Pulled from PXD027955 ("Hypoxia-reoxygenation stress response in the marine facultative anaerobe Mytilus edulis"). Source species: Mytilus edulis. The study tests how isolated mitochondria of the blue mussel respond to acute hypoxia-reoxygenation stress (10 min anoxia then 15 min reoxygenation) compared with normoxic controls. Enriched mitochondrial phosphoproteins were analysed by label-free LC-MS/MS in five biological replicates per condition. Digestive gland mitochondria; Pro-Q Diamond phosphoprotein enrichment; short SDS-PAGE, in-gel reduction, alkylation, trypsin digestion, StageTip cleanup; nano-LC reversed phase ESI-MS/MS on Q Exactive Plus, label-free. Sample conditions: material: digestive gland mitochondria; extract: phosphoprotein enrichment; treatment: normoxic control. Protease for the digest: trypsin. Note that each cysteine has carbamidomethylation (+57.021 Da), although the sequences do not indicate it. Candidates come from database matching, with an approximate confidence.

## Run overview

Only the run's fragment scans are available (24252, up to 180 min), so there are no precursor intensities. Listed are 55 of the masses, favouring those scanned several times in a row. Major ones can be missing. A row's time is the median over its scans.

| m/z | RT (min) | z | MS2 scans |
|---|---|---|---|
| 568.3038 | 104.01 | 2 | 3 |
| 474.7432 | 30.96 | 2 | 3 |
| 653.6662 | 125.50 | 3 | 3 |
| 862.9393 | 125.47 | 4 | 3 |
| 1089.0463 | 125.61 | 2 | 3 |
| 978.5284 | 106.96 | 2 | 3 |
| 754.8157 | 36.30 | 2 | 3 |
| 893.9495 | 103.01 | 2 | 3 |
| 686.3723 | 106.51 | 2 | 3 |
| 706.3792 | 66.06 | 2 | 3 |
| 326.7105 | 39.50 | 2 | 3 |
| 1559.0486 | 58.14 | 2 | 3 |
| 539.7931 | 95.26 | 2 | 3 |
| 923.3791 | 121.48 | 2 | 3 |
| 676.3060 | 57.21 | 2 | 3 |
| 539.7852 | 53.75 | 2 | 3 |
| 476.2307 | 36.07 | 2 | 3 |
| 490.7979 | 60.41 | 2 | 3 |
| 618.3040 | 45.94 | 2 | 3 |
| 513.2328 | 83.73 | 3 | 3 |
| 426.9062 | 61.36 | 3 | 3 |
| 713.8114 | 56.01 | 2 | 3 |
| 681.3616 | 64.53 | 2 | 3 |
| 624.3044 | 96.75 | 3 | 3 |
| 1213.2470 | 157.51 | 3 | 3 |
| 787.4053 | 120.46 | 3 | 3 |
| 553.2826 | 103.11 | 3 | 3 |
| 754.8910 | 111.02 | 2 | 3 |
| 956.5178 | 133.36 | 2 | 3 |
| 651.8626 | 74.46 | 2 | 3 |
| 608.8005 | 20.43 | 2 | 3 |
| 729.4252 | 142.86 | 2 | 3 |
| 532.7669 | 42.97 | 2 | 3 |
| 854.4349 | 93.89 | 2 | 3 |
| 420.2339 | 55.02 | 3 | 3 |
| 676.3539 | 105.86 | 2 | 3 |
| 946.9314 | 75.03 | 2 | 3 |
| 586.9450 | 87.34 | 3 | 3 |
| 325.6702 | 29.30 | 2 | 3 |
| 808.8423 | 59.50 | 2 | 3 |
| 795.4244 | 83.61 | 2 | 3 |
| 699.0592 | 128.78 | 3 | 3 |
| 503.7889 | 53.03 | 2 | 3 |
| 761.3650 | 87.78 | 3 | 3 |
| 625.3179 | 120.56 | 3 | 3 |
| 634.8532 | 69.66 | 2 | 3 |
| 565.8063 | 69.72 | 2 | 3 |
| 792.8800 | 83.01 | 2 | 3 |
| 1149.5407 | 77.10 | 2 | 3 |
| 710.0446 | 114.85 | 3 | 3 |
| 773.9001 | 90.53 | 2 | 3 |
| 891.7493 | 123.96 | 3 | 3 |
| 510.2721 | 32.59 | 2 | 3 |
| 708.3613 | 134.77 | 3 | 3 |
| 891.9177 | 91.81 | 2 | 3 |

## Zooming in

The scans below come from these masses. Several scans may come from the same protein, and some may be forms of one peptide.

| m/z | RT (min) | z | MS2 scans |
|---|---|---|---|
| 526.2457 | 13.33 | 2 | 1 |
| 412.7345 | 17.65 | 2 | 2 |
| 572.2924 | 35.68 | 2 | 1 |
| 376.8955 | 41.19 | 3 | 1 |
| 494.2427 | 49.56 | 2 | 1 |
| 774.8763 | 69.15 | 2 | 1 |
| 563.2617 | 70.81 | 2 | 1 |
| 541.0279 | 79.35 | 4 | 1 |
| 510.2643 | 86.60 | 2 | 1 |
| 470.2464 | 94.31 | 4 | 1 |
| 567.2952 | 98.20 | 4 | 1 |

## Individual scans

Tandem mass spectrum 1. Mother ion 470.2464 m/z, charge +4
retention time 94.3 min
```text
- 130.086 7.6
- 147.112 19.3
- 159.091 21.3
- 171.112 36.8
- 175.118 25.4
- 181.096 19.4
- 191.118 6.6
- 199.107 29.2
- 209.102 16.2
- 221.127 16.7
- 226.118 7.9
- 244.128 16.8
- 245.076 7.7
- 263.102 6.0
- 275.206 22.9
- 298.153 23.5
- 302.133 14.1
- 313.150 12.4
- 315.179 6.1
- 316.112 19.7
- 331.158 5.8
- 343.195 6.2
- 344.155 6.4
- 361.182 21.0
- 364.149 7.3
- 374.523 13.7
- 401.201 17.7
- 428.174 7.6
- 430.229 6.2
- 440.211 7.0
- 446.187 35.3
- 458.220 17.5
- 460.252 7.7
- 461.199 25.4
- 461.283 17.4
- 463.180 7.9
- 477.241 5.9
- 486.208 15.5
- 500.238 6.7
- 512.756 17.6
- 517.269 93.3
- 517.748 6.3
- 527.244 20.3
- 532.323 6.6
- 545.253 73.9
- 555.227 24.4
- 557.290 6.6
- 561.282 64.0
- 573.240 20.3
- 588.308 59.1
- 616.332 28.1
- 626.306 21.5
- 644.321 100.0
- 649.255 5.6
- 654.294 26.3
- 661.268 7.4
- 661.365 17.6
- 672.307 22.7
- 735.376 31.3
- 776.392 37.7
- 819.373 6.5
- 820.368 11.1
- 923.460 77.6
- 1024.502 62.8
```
Fragment assignments: 130.086 y1-NH3 | 147.112 y1 | 159.091 imm. W | 171.112 internal-PT-CO | 181.096 internal-PT-H2O | 199.107 internal-PT | 221.127 y5(3+) | 226.118 b2-H2O | 244.128 b2 | 245.076 internal-DE | 263.102 internal-FD | 275.206 y2 | 302.133 internal-SDV | 313.150 b3-H2O | 315.179 internal-WK | 316.112 internal-DEA | 331.158 b3 | 364.149 internal-TFD | 374.523 y9(3+) | 401.201 internal-SDVV | 428.174 b4-H2O | 430.229 internal-KSDV | 446.187 b4 | 461.199 internal-PTFD | 461.283 y3 | 463.180 internal-FDEA | 512.756 y8(2+) | 527.244 b5-H2O | 532.323 y4 | 545.253 b5 | 561.282 y9(2+) | 588.308 y15(3+) | 626.306 b6-H2O | 644.321 b6 | 661.365 y5 | 776.392 y6 | 923.460 y7 | 1024.502 y8
Proposed peptides: {"DKSDVVIPTFDEAWKK": "99%"}

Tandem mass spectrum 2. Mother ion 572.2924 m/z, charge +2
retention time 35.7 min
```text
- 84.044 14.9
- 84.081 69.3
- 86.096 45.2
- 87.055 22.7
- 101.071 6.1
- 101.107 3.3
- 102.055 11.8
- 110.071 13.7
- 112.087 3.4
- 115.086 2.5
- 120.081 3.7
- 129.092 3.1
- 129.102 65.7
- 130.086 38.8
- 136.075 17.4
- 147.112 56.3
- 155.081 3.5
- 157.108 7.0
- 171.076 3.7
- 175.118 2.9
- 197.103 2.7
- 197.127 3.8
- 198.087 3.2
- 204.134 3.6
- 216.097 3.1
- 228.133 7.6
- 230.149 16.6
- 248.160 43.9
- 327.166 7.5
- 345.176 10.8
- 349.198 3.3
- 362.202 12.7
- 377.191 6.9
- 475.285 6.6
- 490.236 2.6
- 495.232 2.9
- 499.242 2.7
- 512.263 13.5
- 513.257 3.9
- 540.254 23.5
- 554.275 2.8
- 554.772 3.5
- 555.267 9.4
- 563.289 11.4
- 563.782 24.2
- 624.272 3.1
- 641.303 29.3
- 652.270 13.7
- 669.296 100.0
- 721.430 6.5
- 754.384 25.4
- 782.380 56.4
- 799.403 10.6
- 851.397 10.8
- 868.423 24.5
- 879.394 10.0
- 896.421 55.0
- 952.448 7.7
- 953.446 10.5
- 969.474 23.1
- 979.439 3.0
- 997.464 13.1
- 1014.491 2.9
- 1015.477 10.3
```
Fragment assignments: 84.044 imm. E-H2O | 84.081 imm. K-NH3 | 86.096 imm. L/I | 87.055 imm. N | 101.107 imm. K | 102.055 imm. E | 112.087 imm. R-NH3 | 129.102 y1-H2O | 130.086 y1-NH3 | 136.075 imm. Y | 147.112 y1 | 197.103 b2-NH3 | 198.087 internal-NT-H2O | 216.097 internal-NT | 228.133 internal-LN | 230.149 y2-H2O | 248.160 y2 | 345.176 y3-NH3 | 349.198 a3 | 362.202 y3 | 377.191 b3 | 475.285 y4 | 490.236 b8-H2O(2+) | 499.242 b8(2+) | 512.263 a4 | 540.254 b4 | 563.289 p-H2O(2+) | 563.782 p-NH3(2+) | 641.303 a5 | 652.270 b5-NH3 | 669.296 b5 | 754.384 a6 | 782.380 b6 | 868.423 a7 | 879.394 b7-NH3 | 896.421 b7 | 969.474 a8 | 997.464 b8
Proposed peptides: {"RGYYELNTK": "99%"}

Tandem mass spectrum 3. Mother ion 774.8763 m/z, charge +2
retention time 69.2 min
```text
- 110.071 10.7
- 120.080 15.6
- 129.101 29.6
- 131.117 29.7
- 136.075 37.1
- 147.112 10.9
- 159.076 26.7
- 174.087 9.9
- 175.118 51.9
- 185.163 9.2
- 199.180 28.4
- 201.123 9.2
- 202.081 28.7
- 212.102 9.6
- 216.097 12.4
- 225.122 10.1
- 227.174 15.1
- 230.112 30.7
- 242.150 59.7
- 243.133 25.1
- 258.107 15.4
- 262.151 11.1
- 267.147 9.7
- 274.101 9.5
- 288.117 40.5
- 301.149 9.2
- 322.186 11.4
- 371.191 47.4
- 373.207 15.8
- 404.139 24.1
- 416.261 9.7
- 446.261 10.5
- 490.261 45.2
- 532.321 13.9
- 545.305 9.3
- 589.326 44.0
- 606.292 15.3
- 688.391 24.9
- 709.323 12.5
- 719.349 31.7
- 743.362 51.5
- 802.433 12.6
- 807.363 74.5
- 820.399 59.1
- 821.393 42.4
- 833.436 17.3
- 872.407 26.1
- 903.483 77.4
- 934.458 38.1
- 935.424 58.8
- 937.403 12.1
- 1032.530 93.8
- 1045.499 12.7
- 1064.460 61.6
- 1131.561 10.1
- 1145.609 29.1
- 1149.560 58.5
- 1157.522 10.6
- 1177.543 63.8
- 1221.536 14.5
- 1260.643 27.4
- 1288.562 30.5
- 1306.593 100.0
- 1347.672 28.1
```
Fragment assignments: 174.087 a2 | 175.118 y1 | 202.081 b2 | 404.139 b4 | 490.261 y4 | 589.326 y5 | 688.391 y6 | 802.433 y7 | 903.483 y8 | 1032.530 y9 | 1145.609 y10 | 1260.643 y11 | 1347.672 y12
Proposed peptides: {"NSSDLETNVVSVER": "99%"}
Apparently also in the isolation window: TGELSQTNICEGLK [z=2] - 147.112 y1 | 159.076 b2 | 288.117 b3 | 446.261 y4 | 606.292 y5 | 934.458 y8

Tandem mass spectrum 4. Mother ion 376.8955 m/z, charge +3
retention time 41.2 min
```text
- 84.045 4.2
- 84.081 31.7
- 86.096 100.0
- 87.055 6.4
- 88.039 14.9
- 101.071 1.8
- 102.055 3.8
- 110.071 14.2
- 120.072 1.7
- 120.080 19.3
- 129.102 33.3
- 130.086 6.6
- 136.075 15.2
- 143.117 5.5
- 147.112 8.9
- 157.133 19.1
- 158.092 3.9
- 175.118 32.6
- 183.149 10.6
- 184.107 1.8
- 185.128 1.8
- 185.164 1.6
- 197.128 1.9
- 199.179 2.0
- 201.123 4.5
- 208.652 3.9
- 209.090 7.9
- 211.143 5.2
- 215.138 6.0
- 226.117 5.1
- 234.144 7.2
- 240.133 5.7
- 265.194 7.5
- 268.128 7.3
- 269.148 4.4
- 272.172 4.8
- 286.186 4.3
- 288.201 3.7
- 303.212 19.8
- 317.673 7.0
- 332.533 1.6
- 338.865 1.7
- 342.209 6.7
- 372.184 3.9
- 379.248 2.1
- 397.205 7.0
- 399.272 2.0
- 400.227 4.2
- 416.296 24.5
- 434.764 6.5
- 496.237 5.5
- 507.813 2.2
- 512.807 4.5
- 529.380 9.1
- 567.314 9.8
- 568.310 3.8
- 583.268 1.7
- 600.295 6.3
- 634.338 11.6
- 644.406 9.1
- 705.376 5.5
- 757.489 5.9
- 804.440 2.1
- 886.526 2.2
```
Fragment assignments: 84.045 imm. E-H2O | 84.081 imm. K-NH3 | 86.096 imm. L/I | 87.055 a1 | 88.039 imm. D | 102.055 imm. E | 158.092 y1-NH3 | 175.118 y1 | 208.652 y3(2+) | 226.117 b2-NH3 | 265.194 y4(2+) | 286.186 y2-NH3 | 303.212 y2 | 372.184 b3 | 379.248 y6(2+) | 399.272 y3-NH3 | 416.296 y3 | 434.764 y7-H2O(2+) | 507.813 y8(2+) | 529.380 y4 | 583.268 b5-NH3 | 600.295 b5 | 644.406 y5 | 757.489 y6 | 886.526 y7
Proposed peptides: {"NKELDILKR": "99%"}

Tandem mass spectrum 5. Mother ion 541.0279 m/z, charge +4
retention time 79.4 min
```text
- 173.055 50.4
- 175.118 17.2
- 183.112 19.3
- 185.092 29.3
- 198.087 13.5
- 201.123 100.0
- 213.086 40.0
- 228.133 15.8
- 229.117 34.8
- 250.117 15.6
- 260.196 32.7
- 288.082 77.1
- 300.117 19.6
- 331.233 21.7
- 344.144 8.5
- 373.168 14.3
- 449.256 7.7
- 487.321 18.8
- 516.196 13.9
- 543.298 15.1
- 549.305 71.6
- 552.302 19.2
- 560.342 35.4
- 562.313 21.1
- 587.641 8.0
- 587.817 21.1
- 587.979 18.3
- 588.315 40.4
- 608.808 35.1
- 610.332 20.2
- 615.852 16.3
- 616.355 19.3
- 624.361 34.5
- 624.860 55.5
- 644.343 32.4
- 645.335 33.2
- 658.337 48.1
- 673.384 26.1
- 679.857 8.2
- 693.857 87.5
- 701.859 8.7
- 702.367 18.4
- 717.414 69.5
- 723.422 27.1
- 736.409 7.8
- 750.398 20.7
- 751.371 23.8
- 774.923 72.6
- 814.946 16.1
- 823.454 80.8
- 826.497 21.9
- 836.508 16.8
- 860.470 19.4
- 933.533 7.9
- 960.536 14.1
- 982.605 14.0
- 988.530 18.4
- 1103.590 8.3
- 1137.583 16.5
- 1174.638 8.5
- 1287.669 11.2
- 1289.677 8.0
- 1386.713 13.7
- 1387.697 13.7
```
Fragment assignments: 173.055 b2 | 228.133 internal-GVA | 260.196 y2 | 288.082 b3 | 300.117 internal-PDS | 331.233 y3 | 344.144 internal-DLD | 487.321 y5 | 516.196 b5 | 549.305 y15(3+) | 560.342 y10(2+) | 587.641 y16(3+) | 615.852 y11-NH3(2+) | 616.355 y6 | 624.361 y11(2+) | 717.414 y13(2+) | 774.923 y14(2+) | 814.946 y15-NH3(2+) | 823.454 y15(2+) | 826.497 y8 | 982.605 y9
Proposed peptides: {"N[+0.9840]GDLDPDSVQHRPLEGVAIK": "95%"}

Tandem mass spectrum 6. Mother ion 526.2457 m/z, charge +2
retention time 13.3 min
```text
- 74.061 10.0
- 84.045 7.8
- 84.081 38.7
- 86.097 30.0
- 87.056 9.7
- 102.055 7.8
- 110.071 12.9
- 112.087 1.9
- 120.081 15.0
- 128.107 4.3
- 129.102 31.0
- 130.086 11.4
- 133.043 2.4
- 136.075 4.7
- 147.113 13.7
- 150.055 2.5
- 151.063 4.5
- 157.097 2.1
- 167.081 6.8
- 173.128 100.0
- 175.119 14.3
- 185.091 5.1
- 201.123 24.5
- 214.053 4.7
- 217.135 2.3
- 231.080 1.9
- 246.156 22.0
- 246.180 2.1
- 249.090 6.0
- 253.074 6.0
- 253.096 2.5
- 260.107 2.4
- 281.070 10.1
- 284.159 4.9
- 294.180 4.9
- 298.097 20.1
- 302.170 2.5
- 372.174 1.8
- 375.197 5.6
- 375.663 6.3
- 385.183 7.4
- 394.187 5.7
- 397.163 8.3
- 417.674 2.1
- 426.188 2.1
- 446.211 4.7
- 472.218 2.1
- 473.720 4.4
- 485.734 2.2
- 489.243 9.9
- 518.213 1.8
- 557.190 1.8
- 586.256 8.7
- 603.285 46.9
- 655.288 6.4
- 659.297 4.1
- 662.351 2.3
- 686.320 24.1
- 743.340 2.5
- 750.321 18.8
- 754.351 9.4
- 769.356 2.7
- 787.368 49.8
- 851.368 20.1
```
Fragment assignments: 74.061 imm. T | 84.045 imm. E-H2O | 86.097 imm. L/I | 87.056 imm. N | 102.055 imm. E | 112.087 imm. R-NH3 | 173.128 a2 | 175.119 y1 | 201.123 b2 | 231.080 internal-TM[+15.9949]-H2O | 246.156 y2 | 249.090 internal-TM[+15.9949] | 284.159 b3-H2O | 302.170 b3 | 375.197 y3 | 375.663 y6(2+) | 394.187 y7-CH4SO(2+) | 417.674 y7-NH3(2+) | 426.188 y7(2+) | 472.218 y4-NH3 | 473.720 y8-H2O(2+) | 489.243 y4 | 586.256 y5-NH3 | 603.285 y5 | 686.320 y6-CH4SO | 750.321 y6 | 787.368 y7-CH4SO | 851.368 y7
Proposed peptides: {"SLTM[+15.9949]NNEAR": "99%"}

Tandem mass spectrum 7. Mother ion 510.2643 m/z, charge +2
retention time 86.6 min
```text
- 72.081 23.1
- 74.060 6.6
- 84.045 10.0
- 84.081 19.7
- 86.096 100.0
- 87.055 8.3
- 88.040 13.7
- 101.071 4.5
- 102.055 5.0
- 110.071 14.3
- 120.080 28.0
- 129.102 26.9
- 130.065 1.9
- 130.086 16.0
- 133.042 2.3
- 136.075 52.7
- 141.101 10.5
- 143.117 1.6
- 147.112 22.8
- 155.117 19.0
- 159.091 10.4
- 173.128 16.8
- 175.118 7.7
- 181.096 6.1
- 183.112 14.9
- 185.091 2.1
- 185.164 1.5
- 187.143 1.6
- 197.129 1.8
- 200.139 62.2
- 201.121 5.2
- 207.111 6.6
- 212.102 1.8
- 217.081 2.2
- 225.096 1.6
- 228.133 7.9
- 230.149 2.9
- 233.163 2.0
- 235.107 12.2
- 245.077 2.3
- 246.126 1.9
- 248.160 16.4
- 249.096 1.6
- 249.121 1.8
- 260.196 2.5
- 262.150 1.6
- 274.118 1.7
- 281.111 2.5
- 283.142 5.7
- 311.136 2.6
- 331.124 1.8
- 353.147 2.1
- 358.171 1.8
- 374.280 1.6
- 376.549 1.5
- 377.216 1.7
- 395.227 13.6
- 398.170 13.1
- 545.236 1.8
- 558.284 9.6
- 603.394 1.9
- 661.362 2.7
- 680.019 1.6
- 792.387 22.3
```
Fragment assignments: 74.060 imm. T | 84.081 imm. K-NH3 | 86.096 imm. L/I | 87.055 a1 | 120.080 imm. F | 129.102 y1-H2O | 130.086 y1-NH3 | 136.075 imm. Y | 147.112 y1 | 173.128 internal-IS-CO | 183.112 internal-IS-H2O | 200.139 a2 | 201.121 internal-IS | 207.111 internal-SF-CO | 228.133 b2 | 230.149 y2-H2O | 235.107 internal-SF | 248.160 y2 | 249.121 internal-FT | 283.142 internal-FY-CO | 311.136 internal-FY | 377.216 y3-H2O | 395.227 y3 | 398.170 internal-SFY | 545.236 internal-SFYF | 558.284 y4 | 792.387 y6
Proposed peptides: {"NISFYFTK": "98%"}

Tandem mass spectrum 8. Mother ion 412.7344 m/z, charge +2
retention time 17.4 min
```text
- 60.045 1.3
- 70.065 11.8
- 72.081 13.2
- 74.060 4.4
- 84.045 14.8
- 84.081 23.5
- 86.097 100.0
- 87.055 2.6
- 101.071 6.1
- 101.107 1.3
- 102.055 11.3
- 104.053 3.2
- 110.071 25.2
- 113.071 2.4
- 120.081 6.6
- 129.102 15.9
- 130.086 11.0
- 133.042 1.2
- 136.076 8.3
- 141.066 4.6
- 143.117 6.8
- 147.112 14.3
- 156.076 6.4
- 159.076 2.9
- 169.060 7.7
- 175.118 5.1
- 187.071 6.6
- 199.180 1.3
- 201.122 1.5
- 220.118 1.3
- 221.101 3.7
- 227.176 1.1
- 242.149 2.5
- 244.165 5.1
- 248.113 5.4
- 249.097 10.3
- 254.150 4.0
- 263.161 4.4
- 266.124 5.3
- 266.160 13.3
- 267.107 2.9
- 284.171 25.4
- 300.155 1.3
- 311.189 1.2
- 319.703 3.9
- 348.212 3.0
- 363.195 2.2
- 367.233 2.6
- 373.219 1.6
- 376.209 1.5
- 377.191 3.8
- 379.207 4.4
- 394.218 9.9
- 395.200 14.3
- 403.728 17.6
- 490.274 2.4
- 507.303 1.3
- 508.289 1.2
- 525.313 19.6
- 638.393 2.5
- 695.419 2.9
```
Fragment assignments: 84.045 imm. E-H2O | 84.081 imm. K-NH3 | 86.097 imm. L/I | 101.071 imm. Q | 101.107 imm. K | 102.055 a1 | 110.071 imm. H | 129.102 y1-H2O | 130.086 y1-NH3 | 147.112 y1 | 159.076 a2 | 169.060 b2-H2O | 187.071 b2 | 199.180 internal-LL-CO | 227.176 internal-LL | 242.149 internal-LQ | 263.161 y4(2+) | 266.124 internal-QH | 266.160 y2-H2O | 284.171 y2 | 300.155 b3 | 311.189 y5-NH3(2+) | 319.703 y5(2+) | 348.212 y6(2+) | 379.207 internal-LQH | 394.218 y3-H2O | 395.200 y3-NH3 | 403.728 p-H2O(2+) | 507.303 y4-H2O | 508.289 y4-NH3 | 525.313 y4 | 638.393 y5 | 695.419 y6
Proposed peptides: {"EGLLQHK": "75%"}

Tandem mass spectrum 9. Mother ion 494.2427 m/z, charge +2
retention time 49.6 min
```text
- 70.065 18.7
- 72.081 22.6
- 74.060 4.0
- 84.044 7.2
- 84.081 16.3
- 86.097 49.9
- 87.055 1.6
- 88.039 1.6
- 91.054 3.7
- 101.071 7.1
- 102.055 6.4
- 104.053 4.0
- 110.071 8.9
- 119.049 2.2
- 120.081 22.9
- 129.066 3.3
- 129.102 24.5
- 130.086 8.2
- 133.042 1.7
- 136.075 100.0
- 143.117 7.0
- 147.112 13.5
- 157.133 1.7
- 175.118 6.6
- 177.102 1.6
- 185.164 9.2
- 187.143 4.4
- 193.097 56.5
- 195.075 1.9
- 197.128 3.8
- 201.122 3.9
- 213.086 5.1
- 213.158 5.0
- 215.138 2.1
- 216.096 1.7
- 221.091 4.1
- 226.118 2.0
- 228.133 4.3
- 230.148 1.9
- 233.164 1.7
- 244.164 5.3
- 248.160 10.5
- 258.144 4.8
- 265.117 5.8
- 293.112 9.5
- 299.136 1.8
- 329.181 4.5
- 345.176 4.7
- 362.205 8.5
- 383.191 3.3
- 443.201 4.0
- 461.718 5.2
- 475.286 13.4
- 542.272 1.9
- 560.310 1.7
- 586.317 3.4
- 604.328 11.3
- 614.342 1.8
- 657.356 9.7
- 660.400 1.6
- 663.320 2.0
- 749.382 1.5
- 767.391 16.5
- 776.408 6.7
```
Compared with scan 2, this peptide measures about 156.10 Da lighter. Shared peaks include that scan's y1, y2, y3 and y4. Shifted by that mass: scan 2's b3 to 221.091 (b2 here).
Fragment assignments: 74.060 imm. T | 84.044 imm. E-H2O | 84.081 imm. K-NH3 | 86.097 imm. L/I | 87.055 imm. N | 102.055 imm. E | 129.102 y1-H2O | 130.086 y1-NH3 | 136.075 imm. Y | 147.112 y1 | 193.097 a2 | 216.096 internal-NT | 221.091 b2 | 228.133 internal-LN | 230.148 y2-H2O | 248.160 y2 | 265.117 internal-YE-CO | 293.112 internal-YE | 329.181 internal-LNT | 345.176 y3-NH3 | 362.205 y3 | 475.286 y4 | 586.317 y5-H2O | 604.328 y5 | 749.382 y6-H2O | 767.391 y6
Proposed peptides: {"GYYELNTK": "99%"}

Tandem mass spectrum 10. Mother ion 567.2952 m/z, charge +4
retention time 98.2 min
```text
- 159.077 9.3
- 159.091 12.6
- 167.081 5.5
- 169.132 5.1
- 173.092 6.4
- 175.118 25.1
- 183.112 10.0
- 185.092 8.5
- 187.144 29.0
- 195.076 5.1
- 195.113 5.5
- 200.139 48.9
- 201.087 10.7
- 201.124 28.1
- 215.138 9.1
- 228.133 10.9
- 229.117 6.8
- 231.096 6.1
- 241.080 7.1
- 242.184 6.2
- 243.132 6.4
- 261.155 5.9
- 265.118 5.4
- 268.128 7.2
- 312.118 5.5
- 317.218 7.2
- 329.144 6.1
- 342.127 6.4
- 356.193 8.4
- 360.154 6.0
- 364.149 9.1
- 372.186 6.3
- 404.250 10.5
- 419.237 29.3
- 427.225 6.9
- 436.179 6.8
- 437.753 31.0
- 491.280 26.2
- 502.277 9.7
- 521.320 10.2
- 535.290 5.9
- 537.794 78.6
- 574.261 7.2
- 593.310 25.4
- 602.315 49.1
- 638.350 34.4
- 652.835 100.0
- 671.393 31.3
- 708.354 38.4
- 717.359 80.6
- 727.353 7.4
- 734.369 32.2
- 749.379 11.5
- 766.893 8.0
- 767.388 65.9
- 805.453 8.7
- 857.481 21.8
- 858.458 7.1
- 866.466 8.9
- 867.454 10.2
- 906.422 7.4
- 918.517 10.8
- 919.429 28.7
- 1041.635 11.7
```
Fragment assignments: 159.091 imm. W | 173.092 internal-AE-CO | 175.118 y1 | 201.087 internal-AE | 201.124 internal-EV-CO | 229.117 internal-EV | 231.096 internal-ET | 242.184 b2 | 364.149 internal-EYA | 419.237 y3 | 437.753 y6(2+) | 502.277 y7(2+) | 537.794 y8(2+) | 593.310 y9-H2O(2+) | 602.315 y9(2+) | 652.835 y10(2+) | 671.393 y5-NH3 | 708.354 y11-H2O(2+) | 717.359 y11(2+) | 734.369 b6 | 766.893 y12(2+) | 857.481 y6-NH3
Proposed peptides: {"LKEYAEVETEAEWIRPFR": "99%"}
Apparently also in the isolation window: NIQAEEM[+15.9949]VEFSSGLK [z=3] - 228.133 b2 | 317.218 y3 | 356.193 b3 | 404.250 y4 | 427.225 b4 | 491.280 y5 | 638.350 y6 | 767.388 y7

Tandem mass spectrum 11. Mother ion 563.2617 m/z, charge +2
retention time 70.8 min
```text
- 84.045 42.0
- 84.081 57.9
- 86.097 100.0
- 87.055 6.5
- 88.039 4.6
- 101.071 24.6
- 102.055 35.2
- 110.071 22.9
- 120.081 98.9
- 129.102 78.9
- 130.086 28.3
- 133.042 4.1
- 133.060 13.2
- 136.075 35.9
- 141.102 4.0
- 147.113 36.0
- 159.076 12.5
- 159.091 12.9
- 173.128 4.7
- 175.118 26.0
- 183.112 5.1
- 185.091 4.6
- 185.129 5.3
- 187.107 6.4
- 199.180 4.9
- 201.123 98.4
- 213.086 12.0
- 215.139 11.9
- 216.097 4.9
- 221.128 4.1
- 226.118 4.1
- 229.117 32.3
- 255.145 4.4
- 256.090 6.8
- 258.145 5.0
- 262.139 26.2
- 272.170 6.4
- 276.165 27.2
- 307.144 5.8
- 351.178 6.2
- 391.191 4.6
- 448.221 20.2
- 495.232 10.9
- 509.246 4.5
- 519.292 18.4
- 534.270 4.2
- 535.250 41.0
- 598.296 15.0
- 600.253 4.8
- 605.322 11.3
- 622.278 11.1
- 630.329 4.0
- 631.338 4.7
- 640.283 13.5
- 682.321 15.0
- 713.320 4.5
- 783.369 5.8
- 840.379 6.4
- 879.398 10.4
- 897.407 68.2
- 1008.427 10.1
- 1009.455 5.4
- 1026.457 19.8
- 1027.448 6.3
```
Fragment assignments: 84.045 imm. E-H2O | 84.081 imm. K-NH3 | 88.039 imm. D | 102.055 imm. E | 120.081 imm. F | 129.102 y1-H2O | 130.086 y1-NH3 | 147.113 y1 | 159.076 internal-GT | 159.091 imm. W | 201.123 a2 | 216.097 internal-GGT | 229.117 b2 | 258.145 a3 | 262.139 y2 | 448.221 y3 | 535.250 y4 | 682.321 y5 | 783.369 y6 | 840.379 y7 | 879.398 y8-H2O | 897.407 y8 | 1008.427 y9-H2O | 1026.457 y9
Proposed peptides: {"VEGGTFSWDK": "99%"}

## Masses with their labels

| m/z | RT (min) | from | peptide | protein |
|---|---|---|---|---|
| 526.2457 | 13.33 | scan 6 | SLTM[+15.9949]NNEAR | ABC-type glutathione-S-conjugate transporter (A0A8S3UR05) (or a close relative) |
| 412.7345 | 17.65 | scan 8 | EGLLQHK (uncertain) | ABC-type glutathione-S-conjugate transporter (A0A8S3UR05), if the peptide is right |
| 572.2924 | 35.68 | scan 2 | RGYYELNTK | ABC-type glutathione-S-conjugate transporter (A0A8S3UR05) |
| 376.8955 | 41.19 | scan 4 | NKELDILKR | ABC-type glutathione-S-conjugate transporter (A0A8S3UR05) |
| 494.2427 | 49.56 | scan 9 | GYYELNTK | ABC-type glutathione-S-conjugate transporter (A0A8S3UR05) |
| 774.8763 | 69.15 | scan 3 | NSSDLETNVVSVER | ABC-type glutathione-S-conjugate transporter (A0A8S3UR05) |
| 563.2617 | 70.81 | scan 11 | VEGGTFSWDK | ABC-type glutathione-S-conjugate transporter (A0A8S3UR05) |
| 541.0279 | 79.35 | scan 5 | N[+0.9840]GDLDPDSVQHRPLEGVAIK | ABC-type glutathione-S-conjugate transporter (A0A8S3UR05) |
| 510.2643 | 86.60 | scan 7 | NISFYFTK | ABC-type glutathione-S-conjugate transporter (A0A8S3UR05) |
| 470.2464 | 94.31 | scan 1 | DKSDVVIPTFDEAWKK | ABC-type glutathione-S-conjugate transporter (A0A8S3UR05) |
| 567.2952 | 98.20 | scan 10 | LKEYAEVETEAEWIRPFR | ABC-type glutathione-S-conjugate transporter (A0A8S3UR05) |

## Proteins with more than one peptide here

- Scans 1, 2, 3, 4, 5, 6, 7, 9, 10 and 11: 10 peptides of ABC-type glutathione-S-conjugate transporter (MEDL_58074, A0A8S3UR05). These scans cover residues 107-115, 157-172, 329-337, 455-463, 586-615, 1152-1159 and 1215-1246 of its 1942 residues. 1 of the peptides could also come from a close relative. Scan 8 may belong here too.